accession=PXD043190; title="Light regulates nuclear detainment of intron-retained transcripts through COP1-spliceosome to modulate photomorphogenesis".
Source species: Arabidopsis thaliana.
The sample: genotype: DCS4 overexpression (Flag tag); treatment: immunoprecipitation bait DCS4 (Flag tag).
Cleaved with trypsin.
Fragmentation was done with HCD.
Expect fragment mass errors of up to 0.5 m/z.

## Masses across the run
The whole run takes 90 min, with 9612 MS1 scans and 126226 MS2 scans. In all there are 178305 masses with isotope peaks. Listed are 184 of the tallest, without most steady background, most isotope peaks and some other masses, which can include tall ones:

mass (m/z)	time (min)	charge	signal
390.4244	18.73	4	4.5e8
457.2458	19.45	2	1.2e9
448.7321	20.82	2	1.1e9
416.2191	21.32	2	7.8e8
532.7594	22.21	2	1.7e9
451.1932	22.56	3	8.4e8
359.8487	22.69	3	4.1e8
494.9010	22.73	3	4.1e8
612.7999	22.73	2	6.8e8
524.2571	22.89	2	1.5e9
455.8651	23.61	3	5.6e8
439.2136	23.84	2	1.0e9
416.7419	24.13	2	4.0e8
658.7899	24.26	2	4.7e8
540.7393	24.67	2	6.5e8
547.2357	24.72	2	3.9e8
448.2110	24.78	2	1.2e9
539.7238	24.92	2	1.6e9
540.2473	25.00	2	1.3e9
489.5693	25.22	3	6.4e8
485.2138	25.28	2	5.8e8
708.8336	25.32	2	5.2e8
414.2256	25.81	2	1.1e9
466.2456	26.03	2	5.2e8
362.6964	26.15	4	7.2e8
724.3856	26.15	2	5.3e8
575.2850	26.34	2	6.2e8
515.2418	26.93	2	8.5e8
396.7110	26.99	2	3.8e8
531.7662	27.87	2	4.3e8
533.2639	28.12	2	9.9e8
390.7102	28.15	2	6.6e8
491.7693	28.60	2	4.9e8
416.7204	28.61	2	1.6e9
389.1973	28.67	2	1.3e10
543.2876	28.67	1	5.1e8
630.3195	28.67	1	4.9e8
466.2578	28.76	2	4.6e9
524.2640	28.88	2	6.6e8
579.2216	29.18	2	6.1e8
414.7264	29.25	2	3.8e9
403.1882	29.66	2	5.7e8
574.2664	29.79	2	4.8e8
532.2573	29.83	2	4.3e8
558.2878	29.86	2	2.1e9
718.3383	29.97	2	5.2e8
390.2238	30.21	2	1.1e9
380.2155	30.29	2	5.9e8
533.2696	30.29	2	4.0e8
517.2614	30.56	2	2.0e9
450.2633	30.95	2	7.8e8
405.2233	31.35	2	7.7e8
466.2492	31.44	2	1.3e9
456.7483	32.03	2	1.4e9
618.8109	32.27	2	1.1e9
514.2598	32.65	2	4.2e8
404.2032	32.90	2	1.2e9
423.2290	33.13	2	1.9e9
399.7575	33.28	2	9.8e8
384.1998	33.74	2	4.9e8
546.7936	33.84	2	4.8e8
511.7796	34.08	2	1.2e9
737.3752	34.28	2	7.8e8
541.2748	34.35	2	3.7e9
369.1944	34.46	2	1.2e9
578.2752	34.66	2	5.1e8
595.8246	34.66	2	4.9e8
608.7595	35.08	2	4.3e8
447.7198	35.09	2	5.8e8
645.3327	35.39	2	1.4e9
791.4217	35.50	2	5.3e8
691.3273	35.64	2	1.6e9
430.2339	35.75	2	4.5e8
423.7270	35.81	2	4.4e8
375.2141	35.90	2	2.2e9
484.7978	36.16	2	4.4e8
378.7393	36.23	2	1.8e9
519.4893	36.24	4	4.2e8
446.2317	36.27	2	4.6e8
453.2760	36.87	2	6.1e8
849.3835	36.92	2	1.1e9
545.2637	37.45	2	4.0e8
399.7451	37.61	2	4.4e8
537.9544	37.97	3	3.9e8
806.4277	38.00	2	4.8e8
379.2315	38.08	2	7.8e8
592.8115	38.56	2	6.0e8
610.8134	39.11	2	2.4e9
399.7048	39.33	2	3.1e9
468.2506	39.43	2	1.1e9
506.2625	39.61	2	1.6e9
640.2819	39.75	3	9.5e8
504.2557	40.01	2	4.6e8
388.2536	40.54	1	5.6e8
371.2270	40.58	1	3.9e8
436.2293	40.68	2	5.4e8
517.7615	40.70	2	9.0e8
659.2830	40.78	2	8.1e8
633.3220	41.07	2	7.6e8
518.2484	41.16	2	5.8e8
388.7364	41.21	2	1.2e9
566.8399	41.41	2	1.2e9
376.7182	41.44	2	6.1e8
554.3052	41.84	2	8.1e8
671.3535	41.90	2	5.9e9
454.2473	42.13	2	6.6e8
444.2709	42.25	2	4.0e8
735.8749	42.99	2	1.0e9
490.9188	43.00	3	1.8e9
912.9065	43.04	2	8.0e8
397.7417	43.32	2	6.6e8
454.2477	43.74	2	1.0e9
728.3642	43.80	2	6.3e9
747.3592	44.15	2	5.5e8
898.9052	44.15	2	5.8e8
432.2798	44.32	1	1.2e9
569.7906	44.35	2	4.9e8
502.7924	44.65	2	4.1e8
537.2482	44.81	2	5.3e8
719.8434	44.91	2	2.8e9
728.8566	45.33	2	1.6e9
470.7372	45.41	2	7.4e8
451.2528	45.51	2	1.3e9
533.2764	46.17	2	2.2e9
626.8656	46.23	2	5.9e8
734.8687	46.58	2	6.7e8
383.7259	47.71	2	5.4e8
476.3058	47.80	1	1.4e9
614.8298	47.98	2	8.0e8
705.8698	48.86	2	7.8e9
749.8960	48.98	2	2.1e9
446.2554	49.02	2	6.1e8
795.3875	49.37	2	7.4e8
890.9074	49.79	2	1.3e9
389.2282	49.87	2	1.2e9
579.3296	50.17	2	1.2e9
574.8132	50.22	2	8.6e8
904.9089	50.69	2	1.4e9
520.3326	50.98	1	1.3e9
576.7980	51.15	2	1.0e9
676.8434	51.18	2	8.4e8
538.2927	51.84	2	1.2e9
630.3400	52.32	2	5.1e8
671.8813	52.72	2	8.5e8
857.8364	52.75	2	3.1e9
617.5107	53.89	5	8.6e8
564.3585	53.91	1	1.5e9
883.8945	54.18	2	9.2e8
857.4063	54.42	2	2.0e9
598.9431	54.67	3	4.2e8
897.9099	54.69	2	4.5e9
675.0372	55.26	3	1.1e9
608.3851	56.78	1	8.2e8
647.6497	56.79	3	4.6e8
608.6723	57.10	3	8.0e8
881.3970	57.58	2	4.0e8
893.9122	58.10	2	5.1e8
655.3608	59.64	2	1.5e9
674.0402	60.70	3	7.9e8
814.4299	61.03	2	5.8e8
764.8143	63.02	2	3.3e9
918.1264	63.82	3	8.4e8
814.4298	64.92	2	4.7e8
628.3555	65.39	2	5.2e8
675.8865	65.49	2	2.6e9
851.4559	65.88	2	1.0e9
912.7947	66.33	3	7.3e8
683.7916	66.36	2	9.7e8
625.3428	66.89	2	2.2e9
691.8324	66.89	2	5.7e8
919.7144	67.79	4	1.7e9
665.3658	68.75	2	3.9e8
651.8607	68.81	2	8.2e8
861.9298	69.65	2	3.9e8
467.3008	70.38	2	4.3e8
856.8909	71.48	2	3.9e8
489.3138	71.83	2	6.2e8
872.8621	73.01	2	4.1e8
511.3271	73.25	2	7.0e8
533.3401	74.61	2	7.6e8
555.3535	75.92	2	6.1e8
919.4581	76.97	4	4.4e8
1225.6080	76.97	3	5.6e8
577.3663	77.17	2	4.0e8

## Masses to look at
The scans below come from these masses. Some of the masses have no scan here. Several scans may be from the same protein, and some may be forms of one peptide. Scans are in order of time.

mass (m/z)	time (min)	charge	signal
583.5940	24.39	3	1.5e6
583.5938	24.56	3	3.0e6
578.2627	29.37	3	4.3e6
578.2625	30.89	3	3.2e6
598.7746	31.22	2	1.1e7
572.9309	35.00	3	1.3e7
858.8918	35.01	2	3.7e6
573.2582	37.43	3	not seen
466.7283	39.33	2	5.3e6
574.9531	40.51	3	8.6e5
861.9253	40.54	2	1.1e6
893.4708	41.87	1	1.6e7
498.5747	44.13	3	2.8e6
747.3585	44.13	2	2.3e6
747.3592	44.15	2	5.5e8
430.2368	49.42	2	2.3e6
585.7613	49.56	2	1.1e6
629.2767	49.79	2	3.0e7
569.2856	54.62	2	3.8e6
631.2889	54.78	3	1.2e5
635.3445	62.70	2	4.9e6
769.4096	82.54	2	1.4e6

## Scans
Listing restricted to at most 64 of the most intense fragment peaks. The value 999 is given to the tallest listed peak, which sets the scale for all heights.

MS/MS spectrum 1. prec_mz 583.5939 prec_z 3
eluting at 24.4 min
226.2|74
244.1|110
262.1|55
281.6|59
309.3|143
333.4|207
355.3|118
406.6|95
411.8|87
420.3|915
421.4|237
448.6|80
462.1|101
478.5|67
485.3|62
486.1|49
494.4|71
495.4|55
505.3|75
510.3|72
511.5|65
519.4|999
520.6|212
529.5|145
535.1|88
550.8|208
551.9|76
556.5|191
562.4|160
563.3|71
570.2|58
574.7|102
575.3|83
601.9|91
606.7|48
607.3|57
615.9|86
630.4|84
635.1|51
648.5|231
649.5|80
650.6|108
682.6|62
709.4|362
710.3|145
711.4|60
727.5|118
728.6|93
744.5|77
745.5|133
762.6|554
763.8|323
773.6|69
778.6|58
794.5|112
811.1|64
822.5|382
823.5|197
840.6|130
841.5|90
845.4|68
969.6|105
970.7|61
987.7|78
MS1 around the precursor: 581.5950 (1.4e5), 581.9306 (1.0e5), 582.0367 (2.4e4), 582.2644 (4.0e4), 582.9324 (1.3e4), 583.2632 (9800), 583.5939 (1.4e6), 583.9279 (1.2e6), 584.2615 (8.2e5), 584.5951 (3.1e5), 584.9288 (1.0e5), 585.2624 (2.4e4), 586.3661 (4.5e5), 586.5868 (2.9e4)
Top candidate: EGAQHGM(+15.99)LM(+15.99)NEVSGTR (99%)
From: Methyltransferase family protein (At2g26810, F4IVK3)
Peak identities:
y3 333.4
y4 420.3
y5 519.4
y6 648.5
y7 762.6
y12(2+) 682.6
b7 727.5
b8 840.6
b9 987.7
b9(2+) 494.4
b11(2+) 615.9
y6-18 630.4
y7-18 744.5
y7-17 745.5
b5-18 505.3
b6-18 562.4
b8-18 822.5
y4 M+1 421.4
y5 M+1 520.6
b6-18 M+1 563.3
y6 M+1 649.5
y7 M+1 763.8
b8-18 M+1 823.5
b8 M+1 841.5

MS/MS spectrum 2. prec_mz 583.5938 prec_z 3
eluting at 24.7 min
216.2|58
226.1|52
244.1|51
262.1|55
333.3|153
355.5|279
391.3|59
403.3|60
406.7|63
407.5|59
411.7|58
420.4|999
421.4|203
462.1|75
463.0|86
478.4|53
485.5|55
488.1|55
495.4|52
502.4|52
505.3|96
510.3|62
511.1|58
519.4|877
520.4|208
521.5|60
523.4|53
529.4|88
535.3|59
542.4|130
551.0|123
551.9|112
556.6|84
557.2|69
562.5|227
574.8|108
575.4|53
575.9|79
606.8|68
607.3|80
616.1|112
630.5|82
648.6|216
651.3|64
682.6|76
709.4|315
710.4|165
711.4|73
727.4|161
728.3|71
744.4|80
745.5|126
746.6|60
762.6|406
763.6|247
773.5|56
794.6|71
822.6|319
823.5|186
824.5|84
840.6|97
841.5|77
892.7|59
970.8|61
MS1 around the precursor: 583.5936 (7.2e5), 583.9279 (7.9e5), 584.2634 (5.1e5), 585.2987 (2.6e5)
Same precursor as scan 1 and at about the same time. Shared peaks include that scan's b8, b11(2+), y3, y4, y5, y6, y7 and y12(2+).
Top candidate: EGAQHGM(+15.99)LM(+15.99)NEVSGTR (99%)
From: Methyltransferase family protein (At2g26810, F4IVK3)
Peak identities:
y3 333.3
y4 420.4
y5 519.4
y6 648.6
y7 762.6
y12(2+) 682.6
b5 523.4
b7 727.4
b8 840.6
b11(2+) 616.1
y5-17 502.4
y7-17 745.5
b5-18 505.3
b10-18(2+) 542.4
a5 495.4
y4 M+1 421.4
y5 M+1 520.4
b7 M+1 728.3
y7 M+1 763.6

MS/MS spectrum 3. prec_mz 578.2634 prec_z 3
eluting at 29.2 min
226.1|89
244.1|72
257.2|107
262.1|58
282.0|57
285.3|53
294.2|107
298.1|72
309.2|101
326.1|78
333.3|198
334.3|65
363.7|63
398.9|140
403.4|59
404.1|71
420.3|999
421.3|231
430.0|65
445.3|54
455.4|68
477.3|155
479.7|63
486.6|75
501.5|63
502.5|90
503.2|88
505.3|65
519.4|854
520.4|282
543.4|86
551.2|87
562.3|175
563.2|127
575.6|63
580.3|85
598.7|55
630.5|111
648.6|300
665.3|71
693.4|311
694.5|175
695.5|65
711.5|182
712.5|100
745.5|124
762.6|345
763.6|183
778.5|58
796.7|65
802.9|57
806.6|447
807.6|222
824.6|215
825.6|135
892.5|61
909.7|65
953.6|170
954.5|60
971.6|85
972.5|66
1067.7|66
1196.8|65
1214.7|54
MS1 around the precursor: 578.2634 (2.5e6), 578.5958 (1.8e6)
Compared with scan 2, the neutral mass is about 15.99 Da lighter. The peaks in common include that scan's y3, y4, y5, y6 and y7. Shifted by that mass: that scan's b7 to 711.5, b8 to 824.6.
Top candidate: EGAQHGMLM(+15.99)NEVSGTR (99%)
From: Methyltransferase family protein (At2g26810, F4IVK3)
Peak identities:
y3 333.3
y4 420.3
y5 519.4
y6 648.6
y7 762.6
y8 909.7
y8(2+) 455.4
b6 580.3
b7 711.5
b8 824.6
b9 971.6
b9(2+) 486.6
b10(2+) 543.4
b11 1214.7
y4-17 403.4
y5-18 501.5
y5-17 502.5
y6-18 630.5
y7-17 745.5
y8-17 892.5
b5-18 505.3
b6-18 562.3
b7-18 693.4
b8-18 806.6
b9-18 953.6
b9-18(2+) 477.3
b10-18 1067.7
y4 M+1 421.3
y5 M+1 520.4
b7 M+1 712.5
y7 M+1 763.6
b8-18 M+1 807.6
b8 M+1 825.6
b9-18 M+1 954.5
b9 M+1 972.5

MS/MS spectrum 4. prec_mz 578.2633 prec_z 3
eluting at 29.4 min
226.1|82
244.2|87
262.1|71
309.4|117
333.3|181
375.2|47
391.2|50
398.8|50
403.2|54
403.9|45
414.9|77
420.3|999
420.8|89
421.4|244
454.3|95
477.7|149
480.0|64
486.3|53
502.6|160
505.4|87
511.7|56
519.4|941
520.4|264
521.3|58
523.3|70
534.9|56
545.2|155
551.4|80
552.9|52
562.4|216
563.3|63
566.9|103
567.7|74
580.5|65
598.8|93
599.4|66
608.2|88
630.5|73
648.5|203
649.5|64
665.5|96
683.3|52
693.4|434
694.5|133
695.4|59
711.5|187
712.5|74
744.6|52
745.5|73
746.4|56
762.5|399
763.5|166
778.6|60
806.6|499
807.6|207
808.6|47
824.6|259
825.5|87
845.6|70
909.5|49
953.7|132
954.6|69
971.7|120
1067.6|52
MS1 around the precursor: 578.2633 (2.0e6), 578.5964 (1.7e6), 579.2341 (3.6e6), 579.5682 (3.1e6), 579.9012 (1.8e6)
The same precursor as scan 3 and at about the same time. Shared peaks include scan 3's b9, b9(2+), y3, y4, y5, y6, y7 and y8.
Top candidate: EGAQHGMLM(+15.99)NEVSGTR (99%)
From: Methyltransferase family protein (At2g26810, F4IVK3)
Peak identities:
y3 333.3
y4 420.3
y5 519.4
y6 648.5
y7 762.5
y8 909.5
b5 523.3
b6 580.5
b7 711.5
b8 824.6
b9 971.7
b9(2+) 486.3
b11(2+) 608.2
y6-18 630.5
y7-18 744.6
y7-17 745.5
y12-18(2+) 665.5
b5-18 505.4
b6-18 562.4
b7-18 693.4
b8-18 806.6
b10-18 1067.6
y5 M+1 520.4
y6 M+1 649.5
b7-18 M+1 694.5
b7 M+1 712.5
y7 M+1 763.5
b8-18 M+1 807.6
b8 M+1 825.5

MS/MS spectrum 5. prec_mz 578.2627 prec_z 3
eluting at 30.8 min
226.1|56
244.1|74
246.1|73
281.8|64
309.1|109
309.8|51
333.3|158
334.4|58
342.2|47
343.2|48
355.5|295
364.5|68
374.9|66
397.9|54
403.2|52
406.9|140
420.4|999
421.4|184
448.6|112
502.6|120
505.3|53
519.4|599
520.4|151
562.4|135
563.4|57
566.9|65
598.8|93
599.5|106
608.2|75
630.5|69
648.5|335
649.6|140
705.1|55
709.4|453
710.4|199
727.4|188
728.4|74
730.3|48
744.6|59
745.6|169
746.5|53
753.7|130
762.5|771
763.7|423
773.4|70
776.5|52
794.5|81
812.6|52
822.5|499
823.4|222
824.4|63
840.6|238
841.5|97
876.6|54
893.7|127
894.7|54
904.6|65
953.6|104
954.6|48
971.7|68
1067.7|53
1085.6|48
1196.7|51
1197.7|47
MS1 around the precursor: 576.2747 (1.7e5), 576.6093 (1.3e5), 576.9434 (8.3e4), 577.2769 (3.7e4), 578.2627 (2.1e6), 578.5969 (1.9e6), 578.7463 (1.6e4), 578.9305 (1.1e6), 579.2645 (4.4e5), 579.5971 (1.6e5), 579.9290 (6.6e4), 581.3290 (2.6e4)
Same precursor as scan 4. A modification may sit on another residue here, which would move the fragments between the two sites. Shared peaks include scan 4's y3, y4, y5, y6 and y7.
Top candidate: EGAQHGM(+15.99)LMNEVSGTR (99%)
From: Methyltransferase family protein (At2g26810, F4IVK3)
Peak identities:
y3 333.3
y4 420.4
y5 519.4
y6 648.5
y7 762.5
y8 893.7
b7 727.4
b8 840.6
b10 1085.6
y6-18 630.5
y7-17 745.6
b5-18 505.3
b6-18 562.4
b7-18 709.4
b9-18 953.6
b10-18 1067.7
b11-18(2+) 598.8
y4 M+1 421.4
y5 M+1 520.4
y6 M+1 649.6
b7 M+1 728.4
y7-17 M+1 746.5
y7 M+1 763.7
b8 M+1 841.5
y8 M+1 894.7
b9-18 M+1 954.6

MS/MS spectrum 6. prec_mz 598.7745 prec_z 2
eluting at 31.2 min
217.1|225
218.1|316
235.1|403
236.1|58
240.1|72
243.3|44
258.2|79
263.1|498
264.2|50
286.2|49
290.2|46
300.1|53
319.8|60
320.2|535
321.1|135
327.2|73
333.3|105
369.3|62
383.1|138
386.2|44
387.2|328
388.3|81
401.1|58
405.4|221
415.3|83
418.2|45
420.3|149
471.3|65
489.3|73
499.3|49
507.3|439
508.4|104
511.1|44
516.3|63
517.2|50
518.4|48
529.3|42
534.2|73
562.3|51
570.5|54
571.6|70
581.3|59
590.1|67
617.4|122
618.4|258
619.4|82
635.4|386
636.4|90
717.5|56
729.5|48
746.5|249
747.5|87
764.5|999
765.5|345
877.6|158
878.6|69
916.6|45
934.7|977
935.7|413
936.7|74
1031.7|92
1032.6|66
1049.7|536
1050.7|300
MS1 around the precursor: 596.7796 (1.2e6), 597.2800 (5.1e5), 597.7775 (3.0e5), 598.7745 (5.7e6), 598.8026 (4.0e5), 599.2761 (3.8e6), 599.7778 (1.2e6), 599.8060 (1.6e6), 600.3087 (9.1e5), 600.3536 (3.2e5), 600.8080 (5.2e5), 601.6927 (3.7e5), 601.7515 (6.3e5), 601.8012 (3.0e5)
Top candidate: FDGLEQSSDAK (99%)
From: Phosphoserine aminotransferase 2, chloroplastic (PSAT2, Q9SHP0)
Peak identities:
y2 218.1
y3 333.3
y4 420.3
y5 507.3
y6 635.4
y7 764.5
y7(2+) 383.1
y8 877.6
y9 934.7
y10 1049.7
b2 263.1
b3 320.2
b5 562.3
y5-18 489.3
y6-18 617.4
y6-17 618.4
y7-18 746.5
y9-18 916.6
y10-18 1031.7
b4-18 415.3
a2 235.1
a4 405.4
y5 M+1 508.4
y6-17 M+1 619.4
y6 M+1 636.4
y7-18 M+1 747.5
y7 M+1 765.5
y8 M+1 878.6
y9 M+1 935.7

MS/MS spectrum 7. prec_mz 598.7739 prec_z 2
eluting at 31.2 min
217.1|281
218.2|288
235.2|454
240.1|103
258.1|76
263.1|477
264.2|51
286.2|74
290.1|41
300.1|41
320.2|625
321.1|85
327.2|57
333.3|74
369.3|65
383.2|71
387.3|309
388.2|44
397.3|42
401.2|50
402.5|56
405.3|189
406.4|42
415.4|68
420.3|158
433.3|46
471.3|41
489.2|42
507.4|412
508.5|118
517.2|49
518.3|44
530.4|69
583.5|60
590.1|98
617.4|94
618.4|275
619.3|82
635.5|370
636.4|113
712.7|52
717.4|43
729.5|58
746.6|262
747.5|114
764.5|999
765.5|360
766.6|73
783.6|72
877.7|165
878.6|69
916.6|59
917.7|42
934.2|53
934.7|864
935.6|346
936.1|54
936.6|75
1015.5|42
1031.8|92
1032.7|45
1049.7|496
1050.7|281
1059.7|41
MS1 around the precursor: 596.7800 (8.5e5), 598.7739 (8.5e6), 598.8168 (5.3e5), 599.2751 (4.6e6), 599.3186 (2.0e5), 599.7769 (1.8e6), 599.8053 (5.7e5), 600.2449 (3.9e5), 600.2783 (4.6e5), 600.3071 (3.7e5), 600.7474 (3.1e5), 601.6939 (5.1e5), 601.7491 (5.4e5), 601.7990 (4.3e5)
The same precursor as scan 6 and at about the same time. Recurring here: that scan's y3, y4, y5, y6, y7, y8, y9 and y10.
Top candidate: FDGLEQSSDAK (99%)
From: Phosphoserine aminotransferase 2, chloroplastic (PSAT2, Q9SHP0)
Peak identities:
y2 218.2
y3 333.3
y4 420.3
y5 507.4
y6 635.5
y7 764.5
y8 877.7
y9 934.7
y10 1049.7
b2 263.1
b3 320.2
b4 433.3
y6-18 617.4
y6-17 618.4
y7-18 746.6
y9-18 916.6
y10-18 1031.8
b4-18 415.4
a2 235.2
a4 405.3
parent-18(2+) 590.1
y5 M+1 508.5
y6-17 M+1 619.3
y6 M+1 636.4
y7-18 M+1 747.5
y7 M+1 765.5
y8 M+1 878.6
y9 M+1 935.6
y10 M+1 1050.7

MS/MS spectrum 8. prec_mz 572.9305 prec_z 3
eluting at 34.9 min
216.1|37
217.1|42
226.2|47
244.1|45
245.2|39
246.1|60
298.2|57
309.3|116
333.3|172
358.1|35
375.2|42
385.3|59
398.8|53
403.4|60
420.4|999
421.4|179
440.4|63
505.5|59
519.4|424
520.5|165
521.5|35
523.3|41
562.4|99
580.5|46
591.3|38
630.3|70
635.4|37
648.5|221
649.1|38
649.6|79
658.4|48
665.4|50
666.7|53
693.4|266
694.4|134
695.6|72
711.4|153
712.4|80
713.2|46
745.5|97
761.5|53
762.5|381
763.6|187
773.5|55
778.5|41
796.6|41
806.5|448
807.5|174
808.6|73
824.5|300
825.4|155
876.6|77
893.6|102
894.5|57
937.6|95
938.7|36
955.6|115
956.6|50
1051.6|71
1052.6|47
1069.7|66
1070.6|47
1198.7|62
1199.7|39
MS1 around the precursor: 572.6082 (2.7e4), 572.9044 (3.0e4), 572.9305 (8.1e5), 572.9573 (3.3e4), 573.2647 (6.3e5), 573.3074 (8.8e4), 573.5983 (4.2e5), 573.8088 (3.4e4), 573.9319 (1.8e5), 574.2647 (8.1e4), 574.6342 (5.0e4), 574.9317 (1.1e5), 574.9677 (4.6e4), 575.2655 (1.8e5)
Relative to scan 5, this peptide measures about 16.00 Da lighter. Recurring here: scan 5's y3, y4, y5, y6, y7 and y8. Moved by the same mass: scan 5's b7 to 711.4, b8 to 824.5, b10 to 1069.7.
Top candidate: EGAQHGMLMNEVSGTR (99%)
From: Methyltransferase family protein (At2g26810, F4IVK3)
Peak identities:
y3 333.3
y4 420.4
y5 519.4
y6 648.5
y7 762.5
y8 893.6
b5 523.3
b6 580.5
b7 711.4
b8 824.5
b9 955.6
b10 1069.7
b11 1198.7
y7-17 745.5
b6-18 562.4
b8-18 806.5
b9-18 937.6
y4 M+1 421.4
y5 M+1 520.5
b7 M+1 712.4
y7 M+1 763.6
b8-18 M+1 807.5
b8 M+1 825.4
y8 M+1 894.5
b9-18 M+1 938.7
b9 M+1 956.6
b10 M+1 1070.6
b11 M+1 1199.7

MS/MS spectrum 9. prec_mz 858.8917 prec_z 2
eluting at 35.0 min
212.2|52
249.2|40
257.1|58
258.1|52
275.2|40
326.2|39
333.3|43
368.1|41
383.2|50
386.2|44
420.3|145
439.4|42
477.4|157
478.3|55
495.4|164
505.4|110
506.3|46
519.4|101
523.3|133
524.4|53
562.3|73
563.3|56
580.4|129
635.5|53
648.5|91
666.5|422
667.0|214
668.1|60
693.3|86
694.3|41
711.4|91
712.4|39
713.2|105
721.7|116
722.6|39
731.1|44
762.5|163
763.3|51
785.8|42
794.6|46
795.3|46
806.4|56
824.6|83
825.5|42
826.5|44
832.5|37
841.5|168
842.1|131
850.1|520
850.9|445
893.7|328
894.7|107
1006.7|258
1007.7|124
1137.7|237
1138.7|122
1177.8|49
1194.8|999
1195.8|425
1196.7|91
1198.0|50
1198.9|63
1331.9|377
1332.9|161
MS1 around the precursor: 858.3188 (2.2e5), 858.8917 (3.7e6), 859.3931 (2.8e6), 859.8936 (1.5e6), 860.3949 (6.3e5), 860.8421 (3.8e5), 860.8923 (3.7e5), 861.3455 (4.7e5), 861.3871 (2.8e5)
The same neutral mass as scan 8, at another charge and at about the same time. Recurring here: scan 8's b8, b11, y3, y4, y5, y6, y7 and y8.
Top candidate: EGAQHGMLMNEVSGTR (99%)
From: Methyltransferase family protein (At2g26810, F4IVK3)
Peak identities:
y3 333.3
y4 420.3
y5 519.4
y6 648.5
y7 762.5
y8 893.7
y9 1006.7
y10 1137.7
y11 1194.8
y12 1331.9
y12(2+) 666.5
y15(2+) 794.6
b4 386.2
b5 523.3
b6 580.4
b7 711.4
b8 824.6
b11 1198.9
y11-17 1177.8
b5-18 505.4
b6-18 562.3
b8-18 806.4
a5 495.4
b14(2+) or y13-18(2+) 721.7
parent-18(2+) 850.1
b5 M+1 524.4
b7 M+1 712.4
y7 M+1 763.3
b8 M+1 825.5
y8 M+1 894.7
y9 M+1 1007.7
y10 M+1 1138.7
y11 M+1 1195.8
y12 M+1 1332.9

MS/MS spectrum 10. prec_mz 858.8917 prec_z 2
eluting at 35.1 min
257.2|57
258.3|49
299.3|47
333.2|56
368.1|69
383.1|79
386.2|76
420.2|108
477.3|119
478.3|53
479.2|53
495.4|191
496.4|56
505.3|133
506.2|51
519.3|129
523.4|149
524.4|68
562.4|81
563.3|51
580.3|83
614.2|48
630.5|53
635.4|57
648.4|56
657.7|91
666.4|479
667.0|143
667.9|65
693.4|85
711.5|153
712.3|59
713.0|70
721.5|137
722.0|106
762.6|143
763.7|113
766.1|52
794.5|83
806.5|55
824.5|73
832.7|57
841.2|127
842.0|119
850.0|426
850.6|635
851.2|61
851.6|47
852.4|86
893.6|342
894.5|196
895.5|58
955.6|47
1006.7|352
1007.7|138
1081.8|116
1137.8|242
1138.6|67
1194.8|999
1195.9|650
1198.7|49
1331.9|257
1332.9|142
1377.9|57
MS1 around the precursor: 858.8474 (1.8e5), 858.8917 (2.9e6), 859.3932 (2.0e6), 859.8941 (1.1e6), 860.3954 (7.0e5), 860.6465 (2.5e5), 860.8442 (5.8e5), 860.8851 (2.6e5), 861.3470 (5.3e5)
The same precursor as scan 9 and at about the same time. Recurring here: that scan's y7, y8, y9, y10, y11, y12, y12(2+) and y15(2+).
Top candidate: EGAQHGMLMNEVSGTR (99%)
From: Methyltransferase family protein (At2g26810, F4IVK3)
Peak identities:
y3 333.2
y6 648.4
y7 762.6
y8 893.6
y9 1006.7
y10 1137.8
y11 1194.8
y12 1331.9
y12(2+) 666.4
y14(2+) 766.1
y15(2+) 794.5
b4 386.2
b5 523.4
b6 580.3
b7 711.5
b8 824.5
b9 955.6
b11 1198.7
y6-18 630.5
y12-18(2+) 657.7
b5-18 505.3
b6-18 562.4
b8-18 806.5
a5 495.4
b14(2+) or y13-18(2+) 721.5
parent-18(2+) 850.0
b5-18 M+1 506.2
b5 M+1 524.4
b7 M+1 712.3
y8 M+1 894.5
y9 M+1 1007.7
y10 M+1 1138.6
y11 M+1 1195.9
y12 M+1 1332.9

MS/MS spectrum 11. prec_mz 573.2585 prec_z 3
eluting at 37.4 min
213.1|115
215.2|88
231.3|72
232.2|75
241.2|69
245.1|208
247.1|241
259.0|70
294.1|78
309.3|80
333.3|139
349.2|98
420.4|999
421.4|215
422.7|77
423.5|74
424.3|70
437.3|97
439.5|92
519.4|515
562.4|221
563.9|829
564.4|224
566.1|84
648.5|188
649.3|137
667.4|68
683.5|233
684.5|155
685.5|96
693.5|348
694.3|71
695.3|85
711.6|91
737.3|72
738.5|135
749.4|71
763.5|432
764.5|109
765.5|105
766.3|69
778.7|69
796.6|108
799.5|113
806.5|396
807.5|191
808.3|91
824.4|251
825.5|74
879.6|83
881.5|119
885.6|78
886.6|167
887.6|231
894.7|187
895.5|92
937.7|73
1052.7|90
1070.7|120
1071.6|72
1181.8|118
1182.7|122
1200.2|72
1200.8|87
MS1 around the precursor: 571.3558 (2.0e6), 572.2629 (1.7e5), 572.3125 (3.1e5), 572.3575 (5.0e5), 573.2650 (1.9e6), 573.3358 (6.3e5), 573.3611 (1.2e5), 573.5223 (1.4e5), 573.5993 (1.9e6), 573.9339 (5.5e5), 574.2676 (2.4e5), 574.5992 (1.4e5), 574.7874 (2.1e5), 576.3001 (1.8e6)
Against scan 8, this peptide measures about 0.98 Da heavier. The peaks in common include that scan's b8, y3, y4, y5 and y6.
Top candidate: EGAQHGMLMN(+0.98)EVSGTR (98%)
From: Methyltransferase family protein (At2g26810, F4IVK3)
Peak identities:
y3 333.3
y4 420.4
y5 519.4
y6 648.5
y7 763.5
y8 894.7
b8 824.4
b10 1070.7
b13(2+) 693.5
b3-17 241.2
b6-18 562.4
b8-18 806.5
y4 M+1 421.4
y7 M+1 764.5
b8-18 M+1 807.5
b8 M+1 825.5
y8 M+1 895.5
b10 M+1 1071.6

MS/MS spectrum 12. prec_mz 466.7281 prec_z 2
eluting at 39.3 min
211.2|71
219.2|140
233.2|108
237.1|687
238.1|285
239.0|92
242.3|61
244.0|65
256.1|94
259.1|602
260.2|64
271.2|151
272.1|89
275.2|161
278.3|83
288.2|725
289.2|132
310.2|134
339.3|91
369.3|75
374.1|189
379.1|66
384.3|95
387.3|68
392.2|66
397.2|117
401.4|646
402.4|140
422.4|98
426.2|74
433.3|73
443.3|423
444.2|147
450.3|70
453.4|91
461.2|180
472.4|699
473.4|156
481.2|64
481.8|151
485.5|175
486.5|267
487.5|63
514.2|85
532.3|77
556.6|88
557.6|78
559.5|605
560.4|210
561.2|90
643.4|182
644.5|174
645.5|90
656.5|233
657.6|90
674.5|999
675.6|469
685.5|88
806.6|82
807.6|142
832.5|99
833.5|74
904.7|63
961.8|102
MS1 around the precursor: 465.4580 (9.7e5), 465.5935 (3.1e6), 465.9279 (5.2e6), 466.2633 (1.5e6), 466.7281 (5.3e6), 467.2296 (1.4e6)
Top candidate: (-17.03)-QM(+15.99)DSAILR (99%)
From: Methyltransferase family protein (At2g26810, F4IVK3)
Peak identities:
y2 288.2
y3 401.4
y4 472.4
y4(2+) 237.1
y5 559.5
y6 674.5
b2 259.1
b3 374.1
b4 461.2
b5 532.3
y3-17 384.3
b4-18 443.3
b5-18 514.2
a4 433.3
y3 M+1 402.4
y4 M+1 473.4
y5 M+1 560.4
y6 M+1 675.6

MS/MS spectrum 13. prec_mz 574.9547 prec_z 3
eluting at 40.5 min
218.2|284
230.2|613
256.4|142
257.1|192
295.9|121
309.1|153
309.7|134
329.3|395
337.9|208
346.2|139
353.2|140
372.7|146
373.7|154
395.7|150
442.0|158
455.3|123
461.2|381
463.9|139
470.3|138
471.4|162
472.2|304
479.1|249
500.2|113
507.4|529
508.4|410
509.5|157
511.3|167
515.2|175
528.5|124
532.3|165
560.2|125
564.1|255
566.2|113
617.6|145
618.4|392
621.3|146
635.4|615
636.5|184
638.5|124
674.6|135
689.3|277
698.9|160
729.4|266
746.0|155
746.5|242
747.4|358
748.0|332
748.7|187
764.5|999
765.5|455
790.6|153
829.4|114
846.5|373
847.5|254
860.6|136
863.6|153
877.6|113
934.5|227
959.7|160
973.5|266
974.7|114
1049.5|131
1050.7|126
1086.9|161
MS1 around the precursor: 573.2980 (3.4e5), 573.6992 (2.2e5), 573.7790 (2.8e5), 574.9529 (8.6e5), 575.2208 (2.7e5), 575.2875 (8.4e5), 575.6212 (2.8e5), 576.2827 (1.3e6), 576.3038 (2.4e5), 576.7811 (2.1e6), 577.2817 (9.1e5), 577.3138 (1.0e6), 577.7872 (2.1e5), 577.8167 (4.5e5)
Compared with scan 6, this peptide measures about 526.31 Da heavier. The peaks in common include that scan's y2, y5, y6, y7, y8, y9 and y10. Moved by the same mass: scan 6's b3 to 846.5 (b8 here).
Top candidate: TKVPTFDGLEQSSDAK (99%)
From: Phosphoserine aminotransferase 2, chloroplastic (PSAT2, Q9SHP0)
Peak identities:
y2 218.2
y5 507.4
y6 635.4
y7 764.5
y8 877.6
y9 934.5
y10 1049.5
y14(2+) 747.4
b2 230.2
b3 329.3
b6 674.6
b6(2+) 337.9
b8 846.5
b9 959.7
y6-17 618.4
b9-18(2+) 471.4
y6 M+1 636.5
y7 M+1 765.5
b8 M+1 847.5

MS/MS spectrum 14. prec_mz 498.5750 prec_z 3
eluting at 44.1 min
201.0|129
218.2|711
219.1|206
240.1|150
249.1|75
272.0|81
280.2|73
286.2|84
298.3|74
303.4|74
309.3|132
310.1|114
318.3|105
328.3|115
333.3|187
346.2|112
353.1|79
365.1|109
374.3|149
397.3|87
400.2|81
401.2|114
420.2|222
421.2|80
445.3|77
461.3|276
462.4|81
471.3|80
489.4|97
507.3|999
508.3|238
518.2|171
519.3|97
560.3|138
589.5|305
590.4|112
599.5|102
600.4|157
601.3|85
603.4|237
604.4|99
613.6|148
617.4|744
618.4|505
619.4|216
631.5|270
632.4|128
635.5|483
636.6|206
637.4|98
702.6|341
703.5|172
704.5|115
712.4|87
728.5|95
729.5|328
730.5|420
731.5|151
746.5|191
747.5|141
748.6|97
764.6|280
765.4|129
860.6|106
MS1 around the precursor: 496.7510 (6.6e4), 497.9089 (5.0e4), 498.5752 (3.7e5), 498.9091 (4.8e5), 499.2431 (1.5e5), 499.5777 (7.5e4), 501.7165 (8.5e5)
Relative to scan 13, this peptide measures about 229.14 Da lighter. The peaks in common include that scan's y2, y5 and y6. Shifted by that mass: that scan's b6 to 445.3 (b4 here), b8 to 617.4 (b6 here), b9 to 730.5 (b7 here).
Top candidate: VPTFDGLEQSSDAK (99%)
From: Phosphoserine aminotransferase 2, chloroplastic (PSAT2, Q9SHP0)
Peak identities:
y2 218.2
y3 333.3
y4 420.2
y5 507.3
y6 635.5
y6(2+) 318.3
b3 298.3
b4 445.3
b5 560.3
b6 617.4
b7 730.5
b3-18 280.2
b7-18 712.4
y4 M+1 421.2
y5 M+1 508.3
y6 M+1 636.6
b7 M+1 731.5

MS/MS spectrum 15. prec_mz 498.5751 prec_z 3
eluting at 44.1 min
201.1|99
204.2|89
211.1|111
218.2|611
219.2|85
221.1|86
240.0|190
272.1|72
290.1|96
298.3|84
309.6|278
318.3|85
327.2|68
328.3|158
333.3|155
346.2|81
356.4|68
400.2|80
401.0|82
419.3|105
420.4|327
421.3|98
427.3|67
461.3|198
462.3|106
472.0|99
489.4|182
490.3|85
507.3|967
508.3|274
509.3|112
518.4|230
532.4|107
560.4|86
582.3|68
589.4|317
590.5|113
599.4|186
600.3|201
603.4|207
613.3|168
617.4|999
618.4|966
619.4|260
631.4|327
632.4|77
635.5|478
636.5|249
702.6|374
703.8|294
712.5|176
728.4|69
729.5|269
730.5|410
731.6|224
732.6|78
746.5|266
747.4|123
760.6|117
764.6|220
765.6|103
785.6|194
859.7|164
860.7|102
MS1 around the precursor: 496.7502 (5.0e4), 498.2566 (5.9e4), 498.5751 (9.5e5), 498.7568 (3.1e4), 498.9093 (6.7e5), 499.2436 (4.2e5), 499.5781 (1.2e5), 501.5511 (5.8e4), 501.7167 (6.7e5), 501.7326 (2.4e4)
Same precursor as scan 14 and at about the same time. The peaks in common include scan 14's b6, b7, y2, y3, y4, y5, y6 and y6(2+).
Top candidate: VPTFDGLEQSSDAK (99%)
From: Phosphoserine aminotransferase 2, chloroplastic (PSAT2, Q9SHP0)
Peak identities:
y2 218.2
y3 333.3
y4 420.4
y5 507.3
y6 635.5
y6(2+) 318.3
b3 298.3
b5 560.4
b6 617.4
b7 730.5
y5-18 489.4
b4-18 427.3
b7-18 712.5
a5 532.4
a6 589.4
y4 M+1 421.3
y5 M+1 508.3
y6 M+1 636.5
b7 M+1 731.6

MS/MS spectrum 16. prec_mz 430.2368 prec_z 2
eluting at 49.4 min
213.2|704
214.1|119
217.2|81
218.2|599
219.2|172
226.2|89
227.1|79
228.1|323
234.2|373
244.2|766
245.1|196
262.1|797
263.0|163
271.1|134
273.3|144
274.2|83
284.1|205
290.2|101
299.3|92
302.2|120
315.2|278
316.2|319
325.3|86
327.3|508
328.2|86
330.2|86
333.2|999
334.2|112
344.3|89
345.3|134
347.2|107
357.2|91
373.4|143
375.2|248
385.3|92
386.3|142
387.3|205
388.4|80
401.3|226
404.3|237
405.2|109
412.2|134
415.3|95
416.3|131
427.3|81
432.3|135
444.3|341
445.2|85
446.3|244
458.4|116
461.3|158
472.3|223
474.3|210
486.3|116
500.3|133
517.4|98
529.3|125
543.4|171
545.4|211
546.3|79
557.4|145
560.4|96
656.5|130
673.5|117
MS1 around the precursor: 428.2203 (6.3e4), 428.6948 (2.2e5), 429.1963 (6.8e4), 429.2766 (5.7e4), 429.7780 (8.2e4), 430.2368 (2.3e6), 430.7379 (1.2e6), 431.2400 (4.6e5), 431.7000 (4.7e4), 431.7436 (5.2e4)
Top candidate: VINFAAGPA (98%)
From: Phosphoserine aminotransferase 2, chloroplastic (PSAT2, Q9SHP0)
Peak identities:
y3 244.2
y4 315.2
y5 386.3
b2 213.2
b3 327.3
b4 474.3
b7 673.5
y3-18 226.2
a3 299.3

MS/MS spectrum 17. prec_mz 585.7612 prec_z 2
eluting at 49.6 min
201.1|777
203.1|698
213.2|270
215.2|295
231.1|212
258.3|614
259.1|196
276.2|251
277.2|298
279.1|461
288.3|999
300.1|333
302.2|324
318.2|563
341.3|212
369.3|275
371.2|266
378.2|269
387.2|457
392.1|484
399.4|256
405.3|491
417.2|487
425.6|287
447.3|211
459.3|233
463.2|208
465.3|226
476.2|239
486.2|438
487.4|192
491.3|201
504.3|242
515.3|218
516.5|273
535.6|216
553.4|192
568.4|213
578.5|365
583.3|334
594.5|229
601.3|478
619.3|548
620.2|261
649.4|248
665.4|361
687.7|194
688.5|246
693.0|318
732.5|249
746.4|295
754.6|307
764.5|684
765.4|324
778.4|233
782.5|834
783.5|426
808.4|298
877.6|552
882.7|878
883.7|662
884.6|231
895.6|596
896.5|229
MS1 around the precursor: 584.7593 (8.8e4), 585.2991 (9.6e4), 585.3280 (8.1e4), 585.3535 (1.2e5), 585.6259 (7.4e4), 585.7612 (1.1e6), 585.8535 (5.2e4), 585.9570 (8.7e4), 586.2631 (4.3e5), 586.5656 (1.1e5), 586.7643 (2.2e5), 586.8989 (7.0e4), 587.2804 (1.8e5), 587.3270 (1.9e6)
Top candidate: SDDSVDYIVTG (99%)
From: Phosphoserine aminotransferase 2, chloroplastic (PSAT2, Q9SHP0)
Peak identities:
y3 276.2
b2 203.1
b3 318.2
b4 405.3
b5 504.3
b6 619.3
b7 782.5
b8 895.6
y6-18 649.4
b3-18 300.1
b4-18 387.2
b6 M+1 620.2
b7 M+1 783.5
b8 M+1 896.5

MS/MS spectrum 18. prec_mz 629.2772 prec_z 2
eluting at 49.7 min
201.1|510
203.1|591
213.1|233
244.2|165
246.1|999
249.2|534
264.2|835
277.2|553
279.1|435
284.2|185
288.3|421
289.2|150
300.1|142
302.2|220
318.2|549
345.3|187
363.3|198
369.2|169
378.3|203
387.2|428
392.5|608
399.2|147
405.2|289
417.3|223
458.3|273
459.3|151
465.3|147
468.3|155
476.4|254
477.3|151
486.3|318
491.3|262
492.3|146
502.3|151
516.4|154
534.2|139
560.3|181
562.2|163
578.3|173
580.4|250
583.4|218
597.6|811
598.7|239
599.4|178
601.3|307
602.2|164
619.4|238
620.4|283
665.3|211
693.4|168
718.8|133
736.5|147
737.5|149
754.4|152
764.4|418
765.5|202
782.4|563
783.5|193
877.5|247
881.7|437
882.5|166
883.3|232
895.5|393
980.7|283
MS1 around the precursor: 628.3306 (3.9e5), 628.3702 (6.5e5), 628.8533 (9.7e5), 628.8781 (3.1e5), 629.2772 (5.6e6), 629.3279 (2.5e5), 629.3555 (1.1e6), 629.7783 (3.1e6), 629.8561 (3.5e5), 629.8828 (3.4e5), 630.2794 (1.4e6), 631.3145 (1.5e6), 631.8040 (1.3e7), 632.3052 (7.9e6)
Compared with scan 17, this peptide measures about 87.03 Da heavier. Recurring here: that scan's b2, b3, b4, b6, b7 and b8. Moved by the same mass: scan 17's y3 to 363.3 (y4 here).
Top candidate: SDDSVDYIVTGS (99%)
From: Phosphoserine aminotransferase 2, chloroplastic (PSAT2, Q9SHP0)
Peak identities:
y3 264.2
y4 363.3
y5 476.4
y7 754.4
b2 203.1
b3 318.2
b4 405.2
b6 619.4
b7 782.4
b8 895.5
y5-18 458.3
b3-18 300.1
b4-18 387.2
b5-18 486.3
b6-18 601.3
b7-18 764.4
parent-18(2+) 620.4
b7-18 M+1 765.5
b7 M+1 783.5

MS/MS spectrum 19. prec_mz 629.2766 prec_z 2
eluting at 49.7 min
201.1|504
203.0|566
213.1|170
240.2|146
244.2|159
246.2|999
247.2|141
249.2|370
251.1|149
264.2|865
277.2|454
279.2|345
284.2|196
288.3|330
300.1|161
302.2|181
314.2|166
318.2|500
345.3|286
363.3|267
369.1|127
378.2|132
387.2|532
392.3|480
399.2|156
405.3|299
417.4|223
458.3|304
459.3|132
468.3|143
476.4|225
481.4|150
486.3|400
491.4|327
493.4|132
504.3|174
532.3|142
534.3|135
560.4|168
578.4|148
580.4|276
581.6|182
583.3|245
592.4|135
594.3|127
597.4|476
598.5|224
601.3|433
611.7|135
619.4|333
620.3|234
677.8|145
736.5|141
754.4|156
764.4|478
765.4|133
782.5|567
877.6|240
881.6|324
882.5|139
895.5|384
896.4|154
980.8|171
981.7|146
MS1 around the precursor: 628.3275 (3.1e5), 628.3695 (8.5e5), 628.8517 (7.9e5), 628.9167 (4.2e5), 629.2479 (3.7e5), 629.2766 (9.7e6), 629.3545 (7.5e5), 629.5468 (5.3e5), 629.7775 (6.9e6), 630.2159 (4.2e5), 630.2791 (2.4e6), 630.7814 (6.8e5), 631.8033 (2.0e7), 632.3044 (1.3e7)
The same precursor as scan 18 and at about the same time. The peaks in common include scan 18's b4, b6, b7, b8, y3, y4, y5 and y7.
Top candidate: SDDSVDYIVTGS (99%)
From: Phosphoserine aminotransferase 2, chloroplastic (PSAT2, Q9SHP0)
Peak identities:
y3 264.2
y4 363.3
y5 476.4
y7 754.4
b2 203.0
b3 318.2
b4 405.3
b5 504.3
b6 619.4
b7 782.5
b8 895.5
y4-18 345.3
y7-18 736.5
b4-18 387.2
b5-18 486.3
b6-18 601.3
b8 M+1 896.4

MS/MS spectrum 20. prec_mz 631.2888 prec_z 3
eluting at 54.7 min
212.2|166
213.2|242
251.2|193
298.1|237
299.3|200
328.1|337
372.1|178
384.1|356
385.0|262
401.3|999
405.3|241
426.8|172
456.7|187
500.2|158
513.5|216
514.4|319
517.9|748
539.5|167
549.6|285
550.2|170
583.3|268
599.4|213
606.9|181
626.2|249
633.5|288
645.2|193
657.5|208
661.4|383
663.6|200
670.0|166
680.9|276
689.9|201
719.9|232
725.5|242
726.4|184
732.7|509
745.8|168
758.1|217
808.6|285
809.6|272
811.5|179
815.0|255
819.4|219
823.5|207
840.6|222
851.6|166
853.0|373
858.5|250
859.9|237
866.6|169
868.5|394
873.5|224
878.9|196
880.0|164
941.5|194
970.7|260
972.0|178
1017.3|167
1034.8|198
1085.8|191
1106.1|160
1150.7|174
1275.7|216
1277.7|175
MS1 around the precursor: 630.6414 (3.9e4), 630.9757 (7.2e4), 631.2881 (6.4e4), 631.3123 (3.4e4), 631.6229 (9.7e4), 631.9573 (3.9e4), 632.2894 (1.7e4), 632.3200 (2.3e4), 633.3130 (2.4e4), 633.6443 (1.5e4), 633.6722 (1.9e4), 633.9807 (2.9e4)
Top candidate: DPDTWKDPEM(+15.99)FLPER (99%)
From: Cytochrome P450 71B26 (CYP71B26, Q9LTL0)
Peak identities:
y3 401.3
y4 514.4
y5 661.4
y6 808.6
y8(2+) 517.9
y10 1277.7
y11(2+) 732.7
y13(2+) 840.6
b2 213.2
b3 328.1
b7 858.5
b11(2+) 689.9
b6-18 725.5
b11-18(2+) 680.9

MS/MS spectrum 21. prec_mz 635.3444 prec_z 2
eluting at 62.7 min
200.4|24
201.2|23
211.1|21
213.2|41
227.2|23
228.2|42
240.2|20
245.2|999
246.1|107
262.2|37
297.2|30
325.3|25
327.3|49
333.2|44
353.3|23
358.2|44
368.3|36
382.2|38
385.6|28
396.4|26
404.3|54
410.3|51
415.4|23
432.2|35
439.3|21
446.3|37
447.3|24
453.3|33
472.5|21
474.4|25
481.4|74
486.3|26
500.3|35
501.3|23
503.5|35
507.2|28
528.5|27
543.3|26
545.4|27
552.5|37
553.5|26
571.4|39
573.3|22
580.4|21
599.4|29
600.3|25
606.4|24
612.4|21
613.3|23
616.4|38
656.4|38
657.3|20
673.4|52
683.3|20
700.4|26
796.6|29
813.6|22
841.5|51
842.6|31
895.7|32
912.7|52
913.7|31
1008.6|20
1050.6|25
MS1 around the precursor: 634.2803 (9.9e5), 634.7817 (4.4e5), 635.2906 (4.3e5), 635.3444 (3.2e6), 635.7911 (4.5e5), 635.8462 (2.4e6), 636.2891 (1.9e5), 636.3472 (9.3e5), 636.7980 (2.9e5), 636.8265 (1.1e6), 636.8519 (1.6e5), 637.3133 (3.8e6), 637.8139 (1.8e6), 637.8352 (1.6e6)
Against scan 16, this peptide measures about 410.22 Da heavier. Shared peaks include that scan's b2, b3, b4 and b7.
Top candidate: VINFAAGPAALPE (99%)
From: Phosphoserine aminotransferase 2, chloroplastic (PSAT2, Q9SHP0)
Peak identities:
y2 245.2
y3 358.2
y5 500.3
b2 213.2
b3 327.3
b4 474.4
b5 545.4
b6 616.4
b7 673.4
b9 841.5
b10 912.7
b6-17 599.4
b7-17 656.4
b11-17 1008.6
a4 446.3
b7-17 M+1 657.3
b9 M+1 842.6
b10 M+1 913.7

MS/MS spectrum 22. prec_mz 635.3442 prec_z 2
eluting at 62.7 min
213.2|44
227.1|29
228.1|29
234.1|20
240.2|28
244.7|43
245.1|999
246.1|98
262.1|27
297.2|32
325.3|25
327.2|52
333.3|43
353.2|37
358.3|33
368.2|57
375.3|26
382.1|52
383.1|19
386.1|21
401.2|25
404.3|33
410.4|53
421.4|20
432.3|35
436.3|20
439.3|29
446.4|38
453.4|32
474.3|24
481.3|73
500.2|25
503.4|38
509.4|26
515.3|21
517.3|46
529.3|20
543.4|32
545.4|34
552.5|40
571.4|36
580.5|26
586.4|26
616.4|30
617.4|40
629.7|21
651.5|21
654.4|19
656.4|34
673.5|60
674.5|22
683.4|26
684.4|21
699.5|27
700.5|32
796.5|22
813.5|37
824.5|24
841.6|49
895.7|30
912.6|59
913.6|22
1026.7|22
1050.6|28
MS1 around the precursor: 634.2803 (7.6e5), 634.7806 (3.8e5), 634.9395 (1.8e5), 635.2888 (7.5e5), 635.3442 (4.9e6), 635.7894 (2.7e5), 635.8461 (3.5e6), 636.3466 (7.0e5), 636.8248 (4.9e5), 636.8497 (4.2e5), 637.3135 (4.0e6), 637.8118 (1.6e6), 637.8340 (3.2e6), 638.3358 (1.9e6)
The same precursor as scan 21 and at about the same time. The peaks in common include that scan's b5, b6, b7, b9, b10, y2, y3 and y5.
Top candidate: VINFAAGPAALPE (99%)
From: Phosphoserine aminotransferase 2, chloroplastic (PSAT2, Q9SHP0)
Peak identities:
y2 245.1
y3 358.3
y5 500.2
y7 654.4
y9 796.5
b2 213.2
b3 327.2
b4 474.3
b5 545.4
b6 616.4
b7 673.5
b9 841.6
b10 912.6
b7-17 656.4
b9-17 824.5
a4 446.4
a5 517.3
b7 M+1 674.5
b10 M+1 913.6

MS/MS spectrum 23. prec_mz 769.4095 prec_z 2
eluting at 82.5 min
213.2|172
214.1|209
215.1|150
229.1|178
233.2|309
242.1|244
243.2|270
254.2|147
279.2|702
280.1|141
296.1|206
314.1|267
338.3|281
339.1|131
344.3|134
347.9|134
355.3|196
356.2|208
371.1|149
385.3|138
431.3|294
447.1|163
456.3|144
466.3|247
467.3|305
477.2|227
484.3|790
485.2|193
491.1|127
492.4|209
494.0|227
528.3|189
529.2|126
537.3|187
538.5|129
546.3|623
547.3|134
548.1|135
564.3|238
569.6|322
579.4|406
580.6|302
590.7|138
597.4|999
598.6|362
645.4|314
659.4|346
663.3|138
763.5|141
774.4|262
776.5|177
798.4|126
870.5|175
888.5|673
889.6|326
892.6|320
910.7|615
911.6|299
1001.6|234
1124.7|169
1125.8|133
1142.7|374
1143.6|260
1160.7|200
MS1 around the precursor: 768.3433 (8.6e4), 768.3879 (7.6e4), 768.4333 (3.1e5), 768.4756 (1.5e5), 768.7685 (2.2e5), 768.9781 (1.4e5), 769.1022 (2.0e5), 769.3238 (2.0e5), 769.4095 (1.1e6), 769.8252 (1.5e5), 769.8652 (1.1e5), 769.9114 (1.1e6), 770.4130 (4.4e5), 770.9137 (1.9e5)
Top candidate: QLLEIPSEYSVLF (99%)
From: Phosphoserine aminotransferase 2, chloroplastic (PSAT2, Q9SHP0)
Peak identities:
y2 279.2
b2 242.1
b3 355.3
b4 484.3
b5 597.4
b8 910.7
b10 1160.7
b3-17 338.3
b4-18 466.3
b4-17 467.3
b5-18 579.4
b7-18 763.5
b8-18 892.6
a2 214.1
a4 456.3
b4 M+1 485.2
b5 M+1 598.6
b8 M+1 911.6

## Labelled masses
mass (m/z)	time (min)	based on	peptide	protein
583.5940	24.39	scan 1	EGAQHGM(+15.99)LM(+15.99)NEVSGTR	Methyltransferase family protein (F4IVK3)
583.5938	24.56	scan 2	EGAQHGM(+15.99)LM(+15.99)NEVSGTR	Methyltransferase family protein (F4IVK3)
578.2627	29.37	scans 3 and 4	EGAQHGMLM(+15.99)NEVSGTR	Methyltransferase family protein (F4IVK3)
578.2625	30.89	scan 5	EGAQHGM(+15.99)LMNEVSGTR	Methyltransferase family protein (F4IVK3)
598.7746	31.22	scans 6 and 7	FDGLEQSSDAK	PSAT2
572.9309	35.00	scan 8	EGAQHGMLMNEVSGTR	Methyltransferase family protein (F4IVK3)
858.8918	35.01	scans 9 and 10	EGAQHGMLMNEVSGTR	Methyltransferase family protein (F4IVK3)
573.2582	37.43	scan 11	EGAQHGMLMN(+0.98)EVSGTR	Methyltransferase family protein (F4IVK3)
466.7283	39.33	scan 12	(-17.03)-QM(+15.99)DSAILR	Methyltransferase family protein (F4IVK3)
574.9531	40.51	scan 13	TKVPTFDGLEQSSDAK	PSAT2
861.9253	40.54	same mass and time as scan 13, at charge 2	TKVPTFDGLEQSSDAK	PSAT2
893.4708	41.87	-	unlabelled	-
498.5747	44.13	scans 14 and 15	VPTFDGLEQSSDAK	PSAT2
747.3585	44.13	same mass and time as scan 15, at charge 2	VPTFDGLEQSSDAK	PSAT2
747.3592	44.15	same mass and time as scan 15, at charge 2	VPTFDGLEQSSDAK	PSAT2
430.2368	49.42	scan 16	VINFAAGPA	PSAT2
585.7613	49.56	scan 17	SDDSVDYIVTG	PSAT2
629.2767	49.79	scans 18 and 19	SDDSVDYIVTGS	PSAT2
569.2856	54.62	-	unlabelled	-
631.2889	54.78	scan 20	DPDTWKDPEM(+15.99)FLPER	CYP71B26
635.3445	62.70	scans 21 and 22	VINFAAGPAALPE	PSAT2
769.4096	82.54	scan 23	QLLEIPSEYSVLF	PSAT2

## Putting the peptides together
- Scans 1, 2, 3, 4, 5, 8, 9, 10, 11 and 12: 2 peptides of Methyltransferase family protein (At2g26810, F4IVK3). These scans cover residues 209-232 of its 256 residues.
- Scans 6, 7, 13, 14, 15, 16, 17, 18, 19, 21, 22 and 23: 8 peptides of Phosphoserine aminotransferase 2, chloroplastic (PSAT2, Q9SHP0). These scans cover residues 63-75, 118-130, 149-160 and 187-202 of its 422 residues.